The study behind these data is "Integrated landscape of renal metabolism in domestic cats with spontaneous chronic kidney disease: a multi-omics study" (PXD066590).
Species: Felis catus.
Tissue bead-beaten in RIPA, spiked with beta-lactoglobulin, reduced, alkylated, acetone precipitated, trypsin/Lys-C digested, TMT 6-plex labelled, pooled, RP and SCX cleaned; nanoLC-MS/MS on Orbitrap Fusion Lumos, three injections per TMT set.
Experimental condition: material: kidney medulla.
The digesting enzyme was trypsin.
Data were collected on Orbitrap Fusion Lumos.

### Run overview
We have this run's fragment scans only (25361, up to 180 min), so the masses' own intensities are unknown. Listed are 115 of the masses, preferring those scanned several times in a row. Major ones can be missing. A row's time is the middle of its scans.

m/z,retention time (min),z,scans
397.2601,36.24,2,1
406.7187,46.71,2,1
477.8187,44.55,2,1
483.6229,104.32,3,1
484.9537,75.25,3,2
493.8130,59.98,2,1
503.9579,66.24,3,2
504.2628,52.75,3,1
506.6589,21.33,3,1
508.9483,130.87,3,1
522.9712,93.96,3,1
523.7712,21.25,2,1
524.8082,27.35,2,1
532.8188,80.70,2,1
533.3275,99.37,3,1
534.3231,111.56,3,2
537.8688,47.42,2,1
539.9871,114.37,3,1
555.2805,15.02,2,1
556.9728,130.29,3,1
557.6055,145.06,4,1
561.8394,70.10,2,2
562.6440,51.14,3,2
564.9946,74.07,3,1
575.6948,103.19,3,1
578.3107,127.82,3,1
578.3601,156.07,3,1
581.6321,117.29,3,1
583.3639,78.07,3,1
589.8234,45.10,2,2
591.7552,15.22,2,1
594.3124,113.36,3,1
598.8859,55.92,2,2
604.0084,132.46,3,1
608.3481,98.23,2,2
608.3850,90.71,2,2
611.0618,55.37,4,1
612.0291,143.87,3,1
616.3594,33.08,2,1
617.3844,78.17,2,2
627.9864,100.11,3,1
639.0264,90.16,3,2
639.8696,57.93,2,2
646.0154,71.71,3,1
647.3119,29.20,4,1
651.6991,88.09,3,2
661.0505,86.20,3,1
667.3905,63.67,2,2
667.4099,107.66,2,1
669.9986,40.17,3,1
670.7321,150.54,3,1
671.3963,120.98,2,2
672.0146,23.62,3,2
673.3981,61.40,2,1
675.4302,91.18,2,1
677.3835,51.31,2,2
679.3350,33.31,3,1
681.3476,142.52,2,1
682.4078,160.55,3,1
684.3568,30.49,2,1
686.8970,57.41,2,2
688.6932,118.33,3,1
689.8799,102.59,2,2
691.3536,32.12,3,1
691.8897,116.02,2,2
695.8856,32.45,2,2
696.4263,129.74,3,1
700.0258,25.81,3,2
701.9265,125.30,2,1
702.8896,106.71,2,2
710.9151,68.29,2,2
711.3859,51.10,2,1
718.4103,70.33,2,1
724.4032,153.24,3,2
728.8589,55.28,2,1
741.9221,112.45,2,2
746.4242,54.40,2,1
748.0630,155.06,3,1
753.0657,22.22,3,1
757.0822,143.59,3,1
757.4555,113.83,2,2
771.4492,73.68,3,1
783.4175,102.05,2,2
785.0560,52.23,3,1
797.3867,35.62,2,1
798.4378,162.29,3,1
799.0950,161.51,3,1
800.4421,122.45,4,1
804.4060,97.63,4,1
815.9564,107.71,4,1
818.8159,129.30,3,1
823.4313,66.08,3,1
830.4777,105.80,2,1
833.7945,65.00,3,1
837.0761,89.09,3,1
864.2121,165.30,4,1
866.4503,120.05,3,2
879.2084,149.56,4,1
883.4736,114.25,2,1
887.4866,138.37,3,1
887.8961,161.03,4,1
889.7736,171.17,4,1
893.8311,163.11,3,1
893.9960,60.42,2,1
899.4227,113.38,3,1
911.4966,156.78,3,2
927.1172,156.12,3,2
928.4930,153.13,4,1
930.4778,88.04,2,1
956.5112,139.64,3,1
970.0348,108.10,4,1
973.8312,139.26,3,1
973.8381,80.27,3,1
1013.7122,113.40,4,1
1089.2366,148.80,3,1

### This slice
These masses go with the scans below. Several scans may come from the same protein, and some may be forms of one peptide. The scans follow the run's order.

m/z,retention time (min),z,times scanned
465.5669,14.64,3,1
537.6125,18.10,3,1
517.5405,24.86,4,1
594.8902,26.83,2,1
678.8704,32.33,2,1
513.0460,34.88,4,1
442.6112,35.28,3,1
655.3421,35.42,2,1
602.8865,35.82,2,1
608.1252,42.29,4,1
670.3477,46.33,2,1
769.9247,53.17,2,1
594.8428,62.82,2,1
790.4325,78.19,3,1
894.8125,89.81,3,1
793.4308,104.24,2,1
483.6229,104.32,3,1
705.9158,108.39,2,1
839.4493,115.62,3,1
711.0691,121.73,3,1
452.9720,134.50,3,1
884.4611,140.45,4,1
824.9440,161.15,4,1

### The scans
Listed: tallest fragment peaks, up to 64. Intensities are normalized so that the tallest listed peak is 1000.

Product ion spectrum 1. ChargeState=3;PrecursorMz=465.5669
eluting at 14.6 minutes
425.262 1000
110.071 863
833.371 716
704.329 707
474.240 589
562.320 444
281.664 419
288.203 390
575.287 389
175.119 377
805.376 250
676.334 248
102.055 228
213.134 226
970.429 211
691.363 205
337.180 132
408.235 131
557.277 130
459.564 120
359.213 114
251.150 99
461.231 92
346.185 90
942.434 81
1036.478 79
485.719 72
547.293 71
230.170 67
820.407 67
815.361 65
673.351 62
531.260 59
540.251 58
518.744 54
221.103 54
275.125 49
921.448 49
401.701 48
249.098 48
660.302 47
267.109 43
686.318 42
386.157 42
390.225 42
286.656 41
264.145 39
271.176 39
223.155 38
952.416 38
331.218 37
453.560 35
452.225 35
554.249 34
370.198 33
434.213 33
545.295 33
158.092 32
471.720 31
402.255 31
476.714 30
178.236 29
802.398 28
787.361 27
Fragment ions: 175.119 -> y1 +R | 288.203 -> y2 +L | 425.262 -> y3 +H | 213.134 -> y3(2+) | 562.320 -> y4 +H | 281.664 -> y4(2+) | 691.363 -> y5 +E | 346.185 -> y5(2+) | 820.407 -> y6 +E | 921.448 -> y7 +T | 461.231 -> y7(2+) | 1036.478 -> y8 +D | 518.744 -> y8(2+) | 359.213 -> b1 +[+229.1629]-E | 474.240 -> b2 +D | 575.287 -> b3 +T | 704.329 -> b4 +E | 833.371 -> b5 +E | 970.429 -> b6 +H | 485.719 -> b6(2+) | 554.249 -> b7(2+) +H | 158.092 -> y1-NH3 | 271.176 -> y2-NH3 | 408.235 -> y3-NH3 | 545.295 -> y4-NH3 | 673.351 -> y5-H2O | 337.180 -> y5-H2O(2+) | 802.398 -> y6-H2O | 401.701 -> y6-H2O(2+) | 452.225 -> y7-H2O(2+) | 557.277 -> b3-H2O | 686.318 -> b4-H2O | 815.361 -> b5-H2O | 952.416 -> b6-H2O | 476.714 -> b6-H2O(2+) | 331.218 -> a1 | 547.293 -> a3 | 676.334 -> a4 | 805.376 -> a5 | 942.434 -> a6 | 459.564 -> precursor-H2O(3+) | 223.155 -> int HL-CO | 249.098 -> int EH-H2O | 251.150 -> int HL | 267.109 -> int EH | 275.125 -> int HH | 102.055 -> E immonium | 110.071 -> H immonium | 230.170 -> whole tag
Possible identities:
* [+229.1629]-EDTEEHHLR (0.99)

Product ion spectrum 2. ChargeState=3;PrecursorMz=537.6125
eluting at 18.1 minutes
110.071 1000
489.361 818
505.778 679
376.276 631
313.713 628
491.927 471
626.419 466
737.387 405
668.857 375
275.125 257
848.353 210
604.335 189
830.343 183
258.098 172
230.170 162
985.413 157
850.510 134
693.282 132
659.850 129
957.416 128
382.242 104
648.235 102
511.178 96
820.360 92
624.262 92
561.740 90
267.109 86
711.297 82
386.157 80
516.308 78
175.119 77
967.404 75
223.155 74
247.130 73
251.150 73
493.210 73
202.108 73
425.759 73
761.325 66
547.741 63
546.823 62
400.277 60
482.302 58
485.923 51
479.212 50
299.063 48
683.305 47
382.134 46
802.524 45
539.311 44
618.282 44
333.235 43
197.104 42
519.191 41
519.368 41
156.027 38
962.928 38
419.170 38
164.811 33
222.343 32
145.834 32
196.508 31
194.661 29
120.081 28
Fragment ions: 376.276 -> y1 +K[+229.1629] | 489.361 -> y2 +I | 626.419 -> y3 +H | 313.713 -> y3(2+) | 382.242 -> y4(2+) +H | 850.510 -> y5 +S | 425.759 -> y5(2+) | 482.302 -> y6(2+) +I | 546.823 -> y7(2+) +E | 604.335 -> y8(2+) +D | 668.857 -> y9(2+) +E | 737.387 -> y10(2+) +H | 491.927 -> y10(3+) | 275.125 -> b2 +HH | 519.191 -> b4 +ED | 648.235 -> b5 +E | 761.325 -> b6 +I | 848.353 -> b7 +S | 985.413 -> b8 +H | 493.210 -> b8(2+) | 561.740 -> b9(2+) +H | 618.282 -> b10(2+) +I | 659.850 -> y9-H2O(2+) | 386.157 -> b3-H2O | 830.343 -> b7-H2O | 967.404 -> b8-H2O | 247.130 -> a2 | 820.360 -> a7 | 957.416 -> a8 | 223.155 -> int HI-CO | 251.150 -> int HI | 267.109 -> int HE | 382.134 -> int HED | 511.178 -> int HEDE | 110.071 -> H immonium | 230.170 -> whole tag
Possible identities:
* HHEDEISHHIK[+229.1629] (0.99)

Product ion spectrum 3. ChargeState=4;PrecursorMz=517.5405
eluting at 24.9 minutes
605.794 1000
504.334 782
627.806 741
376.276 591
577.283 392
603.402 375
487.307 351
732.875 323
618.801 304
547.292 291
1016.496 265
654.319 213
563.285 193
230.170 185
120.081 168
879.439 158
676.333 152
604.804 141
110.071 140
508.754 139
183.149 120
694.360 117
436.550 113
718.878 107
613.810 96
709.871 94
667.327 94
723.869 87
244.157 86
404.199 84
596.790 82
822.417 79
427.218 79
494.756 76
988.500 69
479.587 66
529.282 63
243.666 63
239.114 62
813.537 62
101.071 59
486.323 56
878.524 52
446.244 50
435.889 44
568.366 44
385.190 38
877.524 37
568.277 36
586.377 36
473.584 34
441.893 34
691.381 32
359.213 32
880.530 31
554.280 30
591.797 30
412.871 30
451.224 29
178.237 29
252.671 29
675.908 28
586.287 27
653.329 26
Fragment ions: 376.276 -> y1 +K[+229.1629] | 504.334 -> y2 +Q | 252.671 -> y2(2+) | 603.402 -> y3 +V | 813.537 -> y5 +PI | 359.213 -> b1 +[+229.1629]-E | 446.244 -> b2 +S | 547.292 -> b3 +T | 694.360 -> b4 +F | 822.417 -> b5 +Q | 879.439 -> b6 +G | 1016.496 -> b7 +H | 508.754 -> b7(2+) | 577.283 -> b8(2+) +H | 385.190 -> b8(3+) | 627.806 -> b9(2+) +T | 676.333 -> b10(2+) +P | 451.224 -> b10(3+) | 732.875 -> b11(2+) +I | 486.323 -> y2-H2O | 487.307 -> y2-NH3 | 244.157 -> y2-NH3(2+) | 586.377 -> y3-NH3 | 529.282 -> b3-H2O | 568.277 -> b8-H2O(2+) | 618.801 -> b9-H2O(2+) | 667.327 -> b10-H2O(2+) | 723.869 -> b11-H2O(2+) | 988.500 -> a7 | 239.114 -> int HT | 101.071 -> Q immonium | 110.071 -> H immonium | 120.081 -> F immonium | 230.170 -> whole tag
Possible identities:
* [+229.1629]-ESTFQGHHTPIVQK[+229.1629] (0.99)

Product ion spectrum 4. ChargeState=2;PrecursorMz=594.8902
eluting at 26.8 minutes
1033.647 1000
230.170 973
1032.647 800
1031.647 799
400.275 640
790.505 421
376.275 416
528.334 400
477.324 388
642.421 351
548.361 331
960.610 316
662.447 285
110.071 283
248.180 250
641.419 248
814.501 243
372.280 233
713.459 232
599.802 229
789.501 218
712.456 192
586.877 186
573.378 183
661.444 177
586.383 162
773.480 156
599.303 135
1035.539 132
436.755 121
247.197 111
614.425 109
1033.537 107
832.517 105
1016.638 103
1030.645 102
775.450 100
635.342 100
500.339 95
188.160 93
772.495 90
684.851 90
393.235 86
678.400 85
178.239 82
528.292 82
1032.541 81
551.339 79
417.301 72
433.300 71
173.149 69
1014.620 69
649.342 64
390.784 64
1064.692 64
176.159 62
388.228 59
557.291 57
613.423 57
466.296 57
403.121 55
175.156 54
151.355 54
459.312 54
Fragment ions: 376.275 -> y1 +K[+229.1629] | 477.324 -> y2 +T | 548.361 -> y3 +A | 661.444 -> y4 +L | 528.334 -> b3 +[+229.1629]-NLA | 641.419 -> b4 +L | 712.456 -> b5 +A | 459.312 -> y2-H2O | 500.339 -> a3 | 613.423 -> a4 | 230.170 -> whole tag
Possible identities:
* [+229.1629]-NLALATK[+229.1629] (0.50)

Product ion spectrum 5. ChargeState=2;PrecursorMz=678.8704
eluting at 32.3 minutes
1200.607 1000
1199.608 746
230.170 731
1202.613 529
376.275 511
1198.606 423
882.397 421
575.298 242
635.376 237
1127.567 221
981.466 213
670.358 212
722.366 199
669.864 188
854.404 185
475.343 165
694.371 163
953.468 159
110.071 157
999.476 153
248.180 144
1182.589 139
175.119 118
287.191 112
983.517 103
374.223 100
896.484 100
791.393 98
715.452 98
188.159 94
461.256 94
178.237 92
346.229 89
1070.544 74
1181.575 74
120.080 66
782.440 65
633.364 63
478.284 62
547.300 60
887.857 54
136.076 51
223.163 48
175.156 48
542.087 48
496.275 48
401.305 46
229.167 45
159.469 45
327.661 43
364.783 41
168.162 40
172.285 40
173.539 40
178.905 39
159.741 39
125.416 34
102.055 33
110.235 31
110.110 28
Fragment ions: 376.275 -> y1 +K[+229.1629] | 475.343 -> y2 +V | 635.376 -> y3 +C[+57.0215] | 782.440 -> y4 +F | 896.484 -> y5 +N | 983.517 -> y6 +S | 1070.544 -> y7 +S | 287.191 -> b1 +[+229.1629]-G | 374.223 -> b2 +S | 461.256 -> b3 +S | 575.298 -> b4 +N | 722.366 -> b5 +F | 882.397 -> b6 +C[+57.0215] | 981.466 -> b7 +V | 346.229 -> a2 | 547.300 -> a4 | 694.371 -> a5 | 854.404 -> a6 | 953.468 -> a7 | 669.864 -> precursor-H2O(2+) | 670.358 -> precursor-NH3(2+) | 120.080 -> F immonium | 230.170 -> whole tag
Possible identities:
* [+229.1629]-GSSNFC[+57.0215]VK[+229.1629] (0.99)

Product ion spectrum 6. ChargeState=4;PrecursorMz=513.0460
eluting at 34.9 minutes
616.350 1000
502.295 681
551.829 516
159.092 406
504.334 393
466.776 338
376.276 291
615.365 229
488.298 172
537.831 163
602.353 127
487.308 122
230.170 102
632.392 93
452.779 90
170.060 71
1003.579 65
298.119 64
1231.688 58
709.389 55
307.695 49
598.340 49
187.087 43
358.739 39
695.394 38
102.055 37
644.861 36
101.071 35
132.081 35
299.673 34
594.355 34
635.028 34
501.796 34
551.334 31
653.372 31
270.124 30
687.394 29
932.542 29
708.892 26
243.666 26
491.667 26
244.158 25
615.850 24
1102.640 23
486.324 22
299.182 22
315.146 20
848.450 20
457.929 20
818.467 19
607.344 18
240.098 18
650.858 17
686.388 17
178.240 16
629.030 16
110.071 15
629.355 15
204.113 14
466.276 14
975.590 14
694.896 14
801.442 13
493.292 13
Fragment ions: 376.276 -> y1 +K[+229.1629] | 504.334 -> y2 +Q | 632.392 -> y3 +Q | 818.467 -> y4 +W | 358.739 -> b2(2+) +[+229.1629]-K[+229.1629]E | 932.542 -> b4 +SE | 466.776 -> b4(2+) | 1003.579 -> b5 +A | 502.295 -> b5(2+) | 1102.640 -> b6 +V | 551.829 -> b6(2+) | 1231.688 -> b7 +E | 616.350 -> b7(2+) | 709.389 -> b8(2+) +W | 486.324 -> y2-H2O | 487.308 -> y2-NH3 | 244.158 -> y2-NH3(2+) | 615.365 -> y3-NH3 | 801.442 -> y4-NH3 | 493.292 -> b5-H2O(2+) | 607.344 -> b7-H2O(2+) | 975.590 -> a5 | 315.146 -> int WQ | 101.071 -> Q immonium | 102.055 -> E immonium | 159.092 -> W immonium | 230.170 -> whole tag
Possible identities:
* [+229.1629]-K[+229.1629]ESEAVEWQQK[+229.1629] (0.99)

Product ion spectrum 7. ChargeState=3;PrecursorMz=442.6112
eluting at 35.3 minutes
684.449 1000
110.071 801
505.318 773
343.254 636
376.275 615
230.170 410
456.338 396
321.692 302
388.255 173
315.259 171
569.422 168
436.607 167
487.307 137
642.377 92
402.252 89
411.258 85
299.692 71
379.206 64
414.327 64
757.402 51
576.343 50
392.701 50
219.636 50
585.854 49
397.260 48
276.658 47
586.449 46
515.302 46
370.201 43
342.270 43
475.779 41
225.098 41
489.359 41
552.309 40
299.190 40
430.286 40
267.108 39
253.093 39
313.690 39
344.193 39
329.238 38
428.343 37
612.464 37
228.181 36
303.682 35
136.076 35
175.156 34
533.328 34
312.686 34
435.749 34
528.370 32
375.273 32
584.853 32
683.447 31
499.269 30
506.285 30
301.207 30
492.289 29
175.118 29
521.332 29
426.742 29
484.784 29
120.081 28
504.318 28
Fragment ions: 376.275 -> y1 +K[+229.1629] | 505.318 -> y2 +E | 642.377 -> y3 +H | 321.692 -> y3(2+) | 757.402 -> y4 +D | 379.206 -> y4(2+) | 435.749 -> y5(2+) +L | 492.289 -> y6(2+) +I | 343.254 -> b1 +[+229.1629]-I | 456.338 -> b2 +I | 569.422 -> b3 +L | 684.449 -> b4 +D | 411.258 -> b5(2+) +H | 475.779 -> b6(2+) +E | 487.307 -> y2-H2O | 312.686 -> y3-H2O(2+) | 370.201 -> y4-H2O(2+) | 426.742 -> y5-H2O(2+) | 402.252 -> b5-H2O(2+) | 315.259 -> a1 | 428.343 -> a2 | 436.607 -> precursor-H2O(3+) | 225.098 -> int DH-CO | 253.093 -> int DH | 267.108 -> int HE | 110.071 -> H immonium | 230.170 -> whole tag
Possible identities:
* [+229.1629]-IILDHEK[+229.1629] (0.99)

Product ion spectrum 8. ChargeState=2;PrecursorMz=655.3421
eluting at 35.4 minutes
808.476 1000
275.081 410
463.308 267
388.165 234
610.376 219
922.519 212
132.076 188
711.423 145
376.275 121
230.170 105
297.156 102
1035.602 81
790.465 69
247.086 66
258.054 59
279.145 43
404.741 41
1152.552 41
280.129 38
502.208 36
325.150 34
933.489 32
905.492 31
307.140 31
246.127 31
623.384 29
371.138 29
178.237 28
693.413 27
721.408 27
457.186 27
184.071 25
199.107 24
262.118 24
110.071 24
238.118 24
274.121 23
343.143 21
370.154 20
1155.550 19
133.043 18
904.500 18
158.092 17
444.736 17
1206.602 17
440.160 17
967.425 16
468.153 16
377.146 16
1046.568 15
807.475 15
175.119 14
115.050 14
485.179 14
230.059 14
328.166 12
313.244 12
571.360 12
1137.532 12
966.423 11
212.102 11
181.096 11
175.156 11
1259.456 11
Fragment ions: 376.275 -> y1 +K[+229.1629] | 463.308 -> y2 +S | 610.376 -> y3 +F | 711.423 -> y4 +T | 808.476 -> y5 +P | 404.741 -> y5(2+) | 922.519 -> y6 +N | 1035.602 -> y7 +L | 275.081 -> b2 +NC[+57.0215] | 388.165 -> b3 +L | 502.208 -> b4 +N | 693.413 -> y4-H2O | 790.465 -> y5-H2O | 904.500 -> y6-H2O | 905.492 -> y6-NH3 | 258.054 -> b2-NH3 | 370.154 -> b3-H2O | 371.138 -> b3-NH3 | 485.179 -> b4-NH3 | 247.086 -> a2 | 181.096 -> int PT-H2O | 199.107 -> int PT | 212.102 -> int NP | 246.127 -> int C[+57.0215]L-CO | 274.121 -> int C[+57.0215]L | 133.043 -> C(cam) immonium | 230.170 -> whole tag
Possible identities:
* NC[+57.0215]LNPTFSK[+229.1629] (0.99)

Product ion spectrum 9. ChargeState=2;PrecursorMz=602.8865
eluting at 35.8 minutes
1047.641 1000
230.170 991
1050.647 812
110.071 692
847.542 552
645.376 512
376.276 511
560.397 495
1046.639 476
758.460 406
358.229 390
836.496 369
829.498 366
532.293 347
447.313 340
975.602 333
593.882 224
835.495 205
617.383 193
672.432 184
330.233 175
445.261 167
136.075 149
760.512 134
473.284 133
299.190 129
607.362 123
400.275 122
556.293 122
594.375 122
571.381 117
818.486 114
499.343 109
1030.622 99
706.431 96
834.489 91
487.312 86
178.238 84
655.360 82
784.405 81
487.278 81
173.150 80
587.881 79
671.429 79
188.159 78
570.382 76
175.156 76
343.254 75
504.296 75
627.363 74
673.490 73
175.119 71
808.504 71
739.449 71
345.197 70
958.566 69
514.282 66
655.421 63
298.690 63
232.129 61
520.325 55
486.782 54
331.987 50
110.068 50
Fragment ions: 376.276 -> y1 +K[+229.1629] | 447.313 -> y2 +A | 560.397 -> y3 +L | 760.512 -> y5 +SI | 847.542 -> y6 +S | 358.229 -> b1 +[+229.1629]-Q | 445.261 -> b2 +S | 532.293 -> b3 +S | 645.376 -> b4 +I | 758.460 -> b5 +L | 829.498 -> b6 +A | 514.282 -> b3-H2O | 627.363 -> b4-H2O | 330.233 -> a1 | 504.296 -> a3 | 617.383 -> a4 | 593.882 -> precursor-H2O(2+) | 594.375 -> precursor-NH3(2+) | 230.170 -> whole tag
Possible identities:
* [+229.1629]-QSSILAK[+229.1629] (0.99)

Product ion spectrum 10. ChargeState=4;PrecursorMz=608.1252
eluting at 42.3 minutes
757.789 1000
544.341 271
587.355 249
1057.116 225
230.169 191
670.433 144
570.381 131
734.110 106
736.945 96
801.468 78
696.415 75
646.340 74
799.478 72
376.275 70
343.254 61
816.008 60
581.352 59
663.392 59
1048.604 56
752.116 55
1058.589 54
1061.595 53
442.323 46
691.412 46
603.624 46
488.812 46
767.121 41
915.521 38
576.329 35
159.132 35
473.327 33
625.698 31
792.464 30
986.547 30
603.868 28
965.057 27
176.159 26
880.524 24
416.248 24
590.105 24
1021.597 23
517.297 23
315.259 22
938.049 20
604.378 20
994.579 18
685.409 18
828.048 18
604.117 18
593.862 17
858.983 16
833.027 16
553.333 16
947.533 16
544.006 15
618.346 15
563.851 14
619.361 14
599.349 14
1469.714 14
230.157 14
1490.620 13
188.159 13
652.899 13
Fragment ions: 376.275 -> y1 +K[+229.1629] | 619.361 -> y3 +NE | 488.812 -> y4(2+) +K[+229.1629] | 553.333 -> y5(2+) +E | 816.008 -> y8(2+) +PAK[+229.1629] | 544.341 -> y8(3+) | 880.524 -> y9(2+) +E | 587.355 -> y9(3+) | 938.049 -> y10(2+) +D | 625.698 -> y10(3+) | 994.579 -> y11(2+) +I | 663.392 -> y11(3+) | 696.415 -> y12(3+) +V | 343.254 -> b1 +[+229.1629]-L | 442.323 -> b2 +V | 670.433 -> b4 +ID | 799.478 -> b5 +E | 604.378 -> b10(3+) | 685.409 -> b12(3+) +NE | 315.259 -> a1 | 603.624 -> precursor-H2O(4+) | 603.868 -> precursor-NH3(4+) | 230.169 -> whole tag | 604.117 -> precursor-NH3(4+) iso1
Possible identities:
* [+229.1629]-LVIDEPAK[+229.1629]EK[+229.1629]NEK[+229.1629] (0.99)

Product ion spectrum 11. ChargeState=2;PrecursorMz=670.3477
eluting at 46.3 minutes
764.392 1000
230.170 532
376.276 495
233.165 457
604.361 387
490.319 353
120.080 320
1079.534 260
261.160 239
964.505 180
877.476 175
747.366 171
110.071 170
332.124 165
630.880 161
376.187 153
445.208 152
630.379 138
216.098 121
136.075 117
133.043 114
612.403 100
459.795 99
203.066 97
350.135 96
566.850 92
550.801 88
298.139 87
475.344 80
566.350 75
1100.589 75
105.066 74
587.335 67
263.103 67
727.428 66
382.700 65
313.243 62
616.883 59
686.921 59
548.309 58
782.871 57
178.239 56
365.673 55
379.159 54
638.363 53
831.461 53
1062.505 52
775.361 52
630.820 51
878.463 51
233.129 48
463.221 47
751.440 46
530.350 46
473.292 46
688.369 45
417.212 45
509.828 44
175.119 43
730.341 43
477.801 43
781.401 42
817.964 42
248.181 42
Fragment ions: none
Possible identities: unknown

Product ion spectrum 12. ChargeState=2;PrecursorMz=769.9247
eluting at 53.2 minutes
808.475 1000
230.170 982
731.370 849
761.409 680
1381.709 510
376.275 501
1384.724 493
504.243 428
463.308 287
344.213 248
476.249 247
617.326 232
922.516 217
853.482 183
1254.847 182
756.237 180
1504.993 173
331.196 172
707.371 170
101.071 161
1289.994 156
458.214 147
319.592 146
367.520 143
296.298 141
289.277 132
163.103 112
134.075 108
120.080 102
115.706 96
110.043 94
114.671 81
Against scan 8, this peptide measures about 229.17 Da heavier. Shared peaks include that scan's y1, y2, y5 and y6. Moved by the same mass: scan 8's b2 to 504.243, b3 to 617.326, b4 to 731.370.
Fragment ions: 376.275 -> y1 +K[+229.1629] | 463.308 -> y2 +S | 808.475 -> y5 +PTF | 922.516 -> y6 +N | 344.213 -> b1 +[+229.1629]-N | 504.243 -> b2 +C[+57.0215] | 617.326 -> b3 +L | 731.370 -> b4 +N | 476.249 -> a2 | 761.409 -> precursor-NH3(2+) | 120.080 -> F immonium | 230.170 -> whole tag
Possible identities:
* [+229.1629]-NC[+57.0215]LNPTFSK[+229.1629] (0.99)

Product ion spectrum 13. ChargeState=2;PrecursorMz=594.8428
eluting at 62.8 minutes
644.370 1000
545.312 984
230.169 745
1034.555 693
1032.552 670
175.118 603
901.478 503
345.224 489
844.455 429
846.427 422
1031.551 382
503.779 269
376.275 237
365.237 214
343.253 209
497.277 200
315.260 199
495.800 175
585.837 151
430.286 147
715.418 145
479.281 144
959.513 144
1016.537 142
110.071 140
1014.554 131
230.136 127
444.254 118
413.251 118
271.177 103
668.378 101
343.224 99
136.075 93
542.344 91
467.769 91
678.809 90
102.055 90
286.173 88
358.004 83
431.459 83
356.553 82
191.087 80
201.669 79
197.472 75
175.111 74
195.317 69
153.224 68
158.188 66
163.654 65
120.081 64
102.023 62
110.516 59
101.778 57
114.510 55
Fragment ions: 175.118 -> y1 +R | 345.224 -> y3 +GI | 644.370 -> y6 +IGE | 846.427 -> y8 +SD | 343.253 -> b1 +[+229.1629]-L | 430.286 -> b2 +S | 545.312 -> b3 +D | 715.418 -> b5 +IG | 844.455 -> b6 +E | 901.478 -> b7 +G | 1014.554 -> b8 +I | 271.177 -> y2-NH3 | 315.260 -> a1 | 585.837 -> precursor-H2O(2+) | 102.055 -> E immonium | 230.169 -> whole tag
Possible identities:
* [+229.1629]-LSDIGEGIR (0.99)

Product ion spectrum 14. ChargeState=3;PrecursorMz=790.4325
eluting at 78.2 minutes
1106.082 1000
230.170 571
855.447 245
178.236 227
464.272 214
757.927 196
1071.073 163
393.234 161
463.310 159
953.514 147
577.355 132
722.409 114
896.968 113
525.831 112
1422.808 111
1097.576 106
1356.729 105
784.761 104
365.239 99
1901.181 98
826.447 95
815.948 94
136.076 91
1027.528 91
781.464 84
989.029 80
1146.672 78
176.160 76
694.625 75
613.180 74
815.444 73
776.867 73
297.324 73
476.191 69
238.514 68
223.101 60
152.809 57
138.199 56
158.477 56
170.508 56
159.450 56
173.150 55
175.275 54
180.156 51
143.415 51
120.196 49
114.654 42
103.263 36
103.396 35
Fragment ions: 463.310 -> y2 +SK[+229.1629] | 525.831 -> y5(2+) +TK[+229.1629]E | 722.409 -> y8(2+) +TYE | 757.927 -> y9(2+) +A | 815.444 -> y10(2+) +D | 896.968 -> y11(2+) +Y | 953.514 -> y12(2+) +L | 989.029 -> y13(2+) +A | 393.234 -> b1 +[+229.1629]-Y | 464.272 -> b2 +A | 577.355 -> b3 +L | 855.447 -> b5 +YD | 1027.528 -> b7 +AT | 365.239 -> a1 | 784.761 -> precursor-NH3(3+) | 136.076 -> Y immonium | 230.170 -> whole tag | 815.948 -> y10(2+) iso1
Possible identities:
* [+229.1629]-YALYDATYETK[+229.1629]ESK[+229.1629] (0.99)

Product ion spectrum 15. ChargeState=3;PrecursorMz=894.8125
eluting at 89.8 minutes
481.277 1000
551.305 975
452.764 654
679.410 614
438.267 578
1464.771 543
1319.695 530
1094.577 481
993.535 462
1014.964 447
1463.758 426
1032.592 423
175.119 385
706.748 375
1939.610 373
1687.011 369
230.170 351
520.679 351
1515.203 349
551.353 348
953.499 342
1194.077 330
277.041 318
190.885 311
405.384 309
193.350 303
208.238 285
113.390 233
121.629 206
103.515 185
Fragment ions: 175.119 -> y1 +R | 993.535 -> y9 | 1094.577 -> y10 +T | 1319.695 -> y12 +PQ | 1463.758 -> y14 +SG | 438.267 -> b2 +[+229.1629]-AH | 551.353 -> b3 +L | 679.410 -> b4 +Q | 452.764 -> b7(2+) +GPA | 481.277 -> b8(2+) +G | 1032.592 -> b9 +A | 551.305 -> b10-H2O(2+) | 230.170 -> whole tag | 1464.771 -> y14 iso1
Possible identities:
* [+229.1629]-AHLQGPAGASVSGPQTSEAFAITVR isolated at M+1 (0.90)

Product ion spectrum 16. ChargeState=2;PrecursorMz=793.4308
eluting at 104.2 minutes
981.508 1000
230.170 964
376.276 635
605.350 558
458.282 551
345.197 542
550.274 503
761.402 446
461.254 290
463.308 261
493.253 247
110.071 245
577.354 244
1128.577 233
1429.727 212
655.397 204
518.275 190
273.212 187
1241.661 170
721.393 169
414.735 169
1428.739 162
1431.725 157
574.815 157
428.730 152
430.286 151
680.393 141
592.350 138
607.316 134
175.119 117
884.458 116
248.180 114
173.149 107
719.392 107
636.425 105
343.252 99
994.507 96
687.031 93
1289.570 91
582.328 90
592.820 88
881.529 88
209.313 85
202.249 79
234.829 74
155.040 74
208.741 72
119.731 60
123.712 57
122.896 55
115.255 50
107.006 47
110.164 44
Fragment ions: 376.276 -> y1 +K[+229.1629] | 463.308 -> y2 +S | 592.350 -> y3 +E | 721.393 -> y4 +E | 884.458 -> y5 +Y | 981.508 -> y6 +P | 1128.577 -> y7 +F | 1241.661 -> y8 +L | 345.197 -> b1 +[+229.1629]-D | 458.282 -> b2 +L | 605.350 -> b3 +F | 994.507 -> b6 +PYE | 430.286 -> a2 | 577.354 -> a3 | 230.170 -> whole tag
Possible identities:
* [+229.1629]-DLFPYEESK[+229.1629] (0.99)

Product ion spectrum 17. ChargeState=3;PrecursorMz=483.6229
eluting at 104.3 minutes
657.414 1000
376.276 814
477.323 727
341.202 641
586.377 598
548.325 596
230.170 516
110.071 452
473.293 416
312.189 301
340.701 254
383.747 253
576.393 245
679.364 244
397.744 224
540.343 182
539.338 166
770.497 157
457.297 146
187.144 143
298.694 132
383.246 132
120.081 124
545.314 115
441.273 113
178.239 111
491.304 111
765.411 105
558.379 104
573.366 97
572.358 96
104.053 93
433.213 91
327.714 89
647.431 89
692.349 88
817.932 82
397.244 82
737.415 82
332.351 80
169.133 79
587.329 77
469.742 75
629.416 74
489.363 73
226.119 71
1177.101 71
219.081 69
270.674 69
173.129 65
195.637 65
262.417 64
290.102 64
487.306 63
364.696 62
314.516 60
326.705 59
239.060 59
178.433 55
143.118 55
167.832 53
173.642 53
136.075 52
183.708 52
Fragment ions: 376.276 -> y1 +K[+229.1629] | 491.304 -> y2 +D | 548.325 -> y3 +G | 679.364 -> y4 +M | 473.293 -> b3 +[+229.1629]-ATA | 586.377 -> b4 +L | 657.414 -> b5 +A | 770.497 -> b6 +I | 558.379 -> a4 | 629.416 -> a5 | 104.053 -> M immonium | 230.170 -> whole tag
Possible identities:
* [+229.1629]-ATALAIMGDK[+229.1629] (0.99)

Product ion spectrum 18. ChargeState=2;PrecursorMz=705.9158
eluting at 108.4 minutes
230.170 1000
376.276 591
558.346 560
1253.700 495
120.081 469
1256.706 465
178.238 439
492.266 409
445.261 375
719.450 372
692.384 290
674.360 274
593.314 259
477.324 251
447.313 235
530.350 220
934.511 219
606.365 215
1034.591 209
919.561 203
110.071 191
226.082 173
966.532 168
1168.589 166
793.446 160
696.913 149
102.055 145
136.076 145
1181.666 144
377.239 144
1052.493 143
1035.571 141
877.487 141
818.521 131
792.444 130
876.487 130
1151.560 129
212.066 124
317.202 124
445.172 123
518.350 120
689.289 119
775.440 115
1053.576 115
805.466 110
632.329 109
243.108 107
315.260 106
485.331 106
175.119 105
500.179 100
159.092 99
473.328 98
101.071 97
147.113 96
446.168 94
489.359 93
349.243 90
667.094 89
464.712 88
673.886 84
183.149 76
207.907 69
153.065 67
Fragment ions: 376.276 -> y1 +K[+229.1629] | 477.324 -> y2 +T | 606.365 -> y3 +E | 719.450 -> y4 +L | 818.521 -> y5 +V | 919.561 -> y6 +T | 1034.591 -> y7 +D | 377.239 -> b1 +[+229.1629]-F | 492.266 -> b2 +D | 593.314 -> b3 +T | 692.384 -> b4 +V | 805.466 -> b5 +L | 934.511 -> b6 +E | 349.243 -> a1 | 696.913 -> precursor-H2O(2+) | 102.055 -> E immonium | 120.081 -> F immonium | 230.170 -> whole tag
Possible identities:
* [+229.1629]-FDTVLETK[+229.1629] (0.99)

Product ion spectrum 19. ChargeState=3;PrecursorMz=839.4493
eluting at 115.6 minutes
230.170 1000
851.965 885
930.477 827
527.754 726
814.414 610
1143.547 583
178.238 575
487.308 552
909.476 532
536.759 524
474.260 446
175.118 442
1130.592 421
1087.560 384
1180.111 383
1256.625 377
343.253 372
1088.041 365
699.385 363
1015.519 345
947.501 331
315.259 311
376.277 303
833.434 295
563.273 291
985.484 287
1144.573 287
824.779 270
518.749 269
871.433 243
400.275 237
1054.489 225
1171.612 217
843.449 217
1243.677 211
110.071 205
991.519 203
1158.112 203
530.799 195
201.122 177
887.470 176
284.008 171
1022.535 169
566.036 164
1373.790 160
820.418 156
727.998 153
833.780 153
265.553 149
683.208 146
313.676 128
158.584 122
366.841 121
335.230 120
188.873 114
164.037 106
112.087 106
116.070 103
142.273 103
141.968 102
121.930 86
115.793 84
Fragment ions: 175.118 -> y1 +R | 947.501 -> y8 | 530.799 -> y9(2+) +L | 1373.790 -> y12 +LLS | 851.965 -> y16(2+) | 909.476 -> y17(2+) +D | 1015.519 -> y19(2+) +PD | 343.253 -> b1 +[+229.1629]-L | 400.275 -> b2 +G | 487.308 -> b3 +S | 699.385 -> b5 +PD | 814.414 -> b6 +D | 871.433 -> b7 +G | 985.484 -> b8 +N | 1143.547 -> b10 +SA | 1256.625 -> b11 +L | 1171.612 -> b21(2+) | 930.477 -> y8-NH3 | 1130.592 -> y10-NH3 | 1243.677 -> y11-NH3 | 843.449 -> y16-NH3(2+) | 1054.489 -> b9-H2O | 315.259 -> a1 | 833.780 -> precursor-NH3(3+) | 201.122 -> int LS | 112.087 -> R-NH3 immonium | 230.170 -> whole tag
Possible identities:
* [+229.1629]-LGSPDDGNSALLSLPGYRPTTR (0.99)

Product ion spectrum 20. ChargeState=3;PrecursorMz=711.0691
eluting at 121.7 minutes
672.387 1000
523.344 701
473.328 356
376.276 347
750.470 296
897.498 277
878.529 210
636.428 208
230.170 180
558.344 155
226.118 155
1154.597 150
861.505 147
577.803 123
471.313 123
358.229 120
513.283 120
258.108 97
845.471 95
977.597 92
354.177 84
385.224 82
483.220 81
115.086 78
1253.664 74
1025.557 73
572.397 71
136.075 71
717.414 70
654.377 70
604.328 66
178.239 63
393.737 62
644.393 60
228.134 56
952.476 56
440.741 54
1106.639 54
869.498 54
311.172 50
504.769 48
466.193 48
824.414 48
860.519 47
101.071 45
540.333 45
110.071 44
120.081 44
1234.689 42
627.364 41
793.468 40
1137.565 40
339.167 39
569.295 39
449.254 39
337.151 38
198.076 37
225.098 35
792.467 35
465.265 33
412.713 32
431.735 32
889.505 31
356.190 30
Fragment ions: 376.276 -> y1 +K[+229.1629] | 523.344 -> y2 +F | 636.428 -> y3 +I | 750.470 -> y4 +N | 878.529 -> y5 +Q | 977.597 -> y6 +V | 1106.639 -> y7 +E | 1234.689 -> y8 +Q | 358.229 -> b1 +[+229.1629]-Q | 471.313 -> b2 +L | 558.344 -> b3 +S | 672.387 -> b4 +N | 897.498 -> b6 +PQ | 1025.557 -> b7 +Q | 1154.597 -> b8 +E | 1253.664 -> b9 +V | 861.505 -> y5-NH3 | 540.333 -> b3-H2O | 654.377 -> b4-H2O | 1137.565 -> b8-NH3 | 644.393 -> a4 | 869.498 -> a6 | 226.118 -> int PQ | 228.134 -> int VQ | 258.108 -> int QE | 354.177 -> int PQQ | 356.190 -> int QNI | 483.220 -> int PQQE | 101.071 -> Q immonium | 120.081 -> F immonium | 230.170 -> whole tag
Possible identities:
* [+229.1629]-QLSNPQQEVQNIFK[+229.1629] (0.99)

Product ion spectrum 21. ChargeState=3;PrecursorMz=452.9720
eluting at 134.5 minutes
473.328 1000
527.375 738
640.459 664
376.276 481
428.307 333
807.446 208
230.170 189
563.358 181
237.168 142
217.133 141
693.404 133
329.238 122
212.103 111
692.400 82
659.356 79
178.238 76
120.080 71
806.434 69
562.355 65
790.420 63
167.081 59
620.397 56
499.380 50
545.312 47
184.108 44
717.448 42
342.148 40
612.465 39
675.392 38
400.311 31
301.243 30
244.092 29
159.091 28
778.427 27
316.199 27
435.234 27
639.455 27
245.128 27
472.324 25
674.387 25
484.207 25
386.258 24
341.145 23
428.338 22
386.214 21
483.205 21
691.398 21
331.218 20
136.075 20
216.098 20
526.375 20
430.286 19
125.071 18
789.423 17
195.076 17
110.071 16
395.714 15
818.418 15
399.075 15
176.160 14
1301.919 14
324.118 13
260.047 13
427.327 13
Fragment ions: 376.276 -> y1 +K[+229.1629] | 473.328 -> y2 +P | 237.168 -> y2(2+) | 620.397 -> y3 +F | 717.448 -> y4 +P | 329.238 -> b1 +[+229.1629]-V | 428.307 -> b2 +V | 527.375 -> b3 +V | 640.459 -> b4 +L | 301.243 -> a1 | 400.311 -> a2 | 499.380 -> a3 | 612.465 -> a4 | 217.133 -> int PF-CO | 245.128 -> int PF | 120.080 -> F immonium | 230.170 -> whole tag
Possible identities:
* [+229.1629]-VVVLPFPK[+229.1629] (0.99)

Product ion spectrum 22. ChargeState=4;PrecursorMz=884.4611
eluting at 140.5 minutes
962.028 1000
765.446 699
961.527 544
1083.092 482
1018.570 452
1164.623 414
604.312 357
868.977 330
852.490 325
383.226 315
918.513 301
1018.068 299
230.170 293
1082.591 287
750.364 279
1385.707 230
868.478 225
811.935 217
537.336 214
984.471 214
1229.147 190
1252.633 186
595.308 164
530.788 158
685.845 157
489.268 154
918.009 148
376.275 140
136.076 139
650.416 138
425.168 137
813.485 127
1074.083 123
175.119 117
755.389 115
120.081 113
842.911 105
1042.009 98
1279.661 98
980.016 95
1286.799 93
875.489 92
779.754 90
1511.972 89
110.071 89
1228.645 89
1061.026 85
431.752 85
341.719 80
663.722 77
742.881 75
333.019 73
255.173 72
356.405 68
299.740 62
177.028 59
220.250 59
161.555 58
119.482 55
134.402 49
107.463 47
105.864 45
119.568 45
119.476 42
Fragment ions: none
Possible identities: no reliable match

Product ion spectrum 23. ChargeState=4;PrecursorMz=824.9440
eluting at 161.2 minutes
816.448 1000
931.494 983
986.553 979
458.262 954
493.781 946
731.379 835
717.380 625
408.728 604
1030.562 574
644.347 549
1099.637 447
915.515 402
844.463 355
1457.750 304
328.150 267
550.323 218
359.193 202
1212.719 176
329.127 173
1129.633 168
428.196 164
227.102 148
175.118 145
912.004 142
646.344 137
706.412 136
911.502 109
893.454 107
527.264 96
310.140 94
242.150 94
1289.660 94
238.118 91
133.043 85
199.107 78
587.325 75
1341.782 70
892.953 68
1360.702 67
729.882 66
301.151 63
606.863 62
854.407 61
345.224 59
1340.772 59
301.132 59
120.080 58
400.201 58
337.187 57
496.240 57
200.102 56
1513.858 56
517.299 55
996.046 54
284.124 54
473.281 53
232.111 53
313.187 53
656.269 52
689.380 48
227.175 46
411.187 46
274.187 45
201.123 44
Fragment ions: 175.118 -> y1 +R | 274.187 -> y2 +V | 345.224 -> y3 +A | 473.281 -> y4 +Q | 587.325 -> y5 +N | 644.347 -> y6 +G | 731.379 -> y7 +S | 844.463 -> y8 +L | 931.494 -> y9 +S | 1030.562 -> y10 +V | 1129.633 -> y11 +V | 1289.660 -> y12 +C[+57.0215] | 1360.702 -> y13 +A | 1457.750 -> y14 +P | 892.953 -> y17(2+) +PET | 517.299 -> b3 +[+229.1629]-MGV | 646.344 -> b4 +E | 717.380 -> b5 +A | 816.448 -> b6 +V | 915.515 -> b7 +V | 986.553 -> b8 +A | 1099.637 -> b9 +L | 1212.719 -> b10 +L | 1340.772 -> b11 +Q | 689.380 -> a5 | 199.107 -> int TP | 200.102 -> int QA | 201.123 -> int SL | 227.102 -> int PE | 227.175 -> int LL | 242.150 -> int LQ | 301.151 -> int QAT | 310.140 -> int TPE-H2O | 313.187 -> int LQA | 328.150 -> int TPE | 329.127 -> int PAC[+57.0215] | 428.196 -> int PAC[+57.0215]V | 496.240 -> int PETPA | 527.264 -> int PAC[+57.0215]VV | 656.269 -> int PETPAC[+57.0215] | 133.043 -> C(cam) immonium | 893.454 -> y17(2+) iso1 | 1341.782 -> b11 iso1
Possible identities:
* [+229.1629]-MGVEAVVALLQATPETPAC[+57.0215]VVSLSGNQAVR (0.99)

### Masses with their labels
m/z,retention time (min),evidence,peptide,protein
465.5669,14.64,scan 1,[+229.1629]-EDTEEHHLR,HNRNPA2B1
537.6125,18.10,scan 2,HHEDEISHHIK[+229.1629],"ATPase inhibitor, mitochondrial (A0ABI7ZT71)"
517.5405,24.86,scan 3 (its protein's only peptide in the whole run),[+229.1629]-ESTFQGHHTPIVQK[+229.1629],MT-CO3 (rests on one peptide)
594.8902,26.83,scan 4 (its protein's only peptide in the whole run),[+229.1629]-NLALATK[+229.1629] (uncertain),"CASS4, if the peptide is right (rests on one peptide)"
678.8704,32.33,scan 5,[+229.1629]-GSSNFC[+57.0215]VK[+229.1629],a variant or close relative of AHCYL2
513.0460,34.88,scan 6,[+229.1629]-K[+229.1629]ESEAVEWQQK[+229.1629],MSN
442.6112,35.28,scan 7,[+229.1629]-IILDHEK[+229.1629],WWC1
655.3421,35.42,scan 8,NC[+57.0215]LNPTFSK[+229.1629],CPNE3
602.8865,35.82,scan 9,[+229.1629]-QSSILAK[+229.1629],AP2A2
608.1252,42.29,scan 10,[+229.1629]-LVIDEPAK[+229.1629]EK[+229.1629]NEK[+229.1629],HDGF
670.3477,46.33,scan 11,unknown,-
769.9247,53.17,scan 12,[+229.1629]-NC[+57.0215]LNPTFSK[+229.1629],CPNE3
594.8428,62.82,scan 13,[+229.1629]-LSDIGEGIR,DBT
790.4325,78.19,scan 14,[+229.1629]-YALYDATYETK[+229.1629]ESK[+229.1629],MANF
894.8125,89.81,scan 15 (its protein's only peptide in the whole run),[+229.1629]-AHLQGPAGASVSGPQTSEAFAITVR isolated at M+1,CSPG4 (rests on one peptide)
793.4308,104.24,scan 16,[+229.1629]-DLFPYEESK[+229.1629],HDGF
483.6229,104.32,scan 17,[+229.1629]-ATALAIMGDK[+229.1629],LRP1
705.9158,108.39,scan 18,[+229.1629]-FDTVLETK[+229.1629],MAN2B1
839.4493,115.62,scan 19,[+229.1629]-LGSPDDGNSALLSLPGYRPTTR,NUMA1
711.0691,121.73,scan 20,[+229.1629]-QLSNPQQEVQNIFK[+229.1629],AP2A2
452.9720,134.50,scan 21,[+229.1629]-VVVLPFPK[+229.1629],FETUB
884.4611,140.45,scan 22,unknown,-
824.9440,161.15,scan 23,[+229.1629]-MGVEAVVALLQATPETPAC[+57.0215]VVSLSGNQAVR,PFKP

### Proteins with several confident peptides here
- Scans 9 and 20: 2 peptides of AP-2 complex subunit alpha (AP2A2, A0ABI7W592). These scans cover residues 608-614 and 839-852 of its 935 residues.
- Scans 10 and 16: 2 peptides of PWWP domain-containing protein (HDGF, A0ABI7X3L9). These scans cover residues 62-70 and 139-151 of its 239 residues.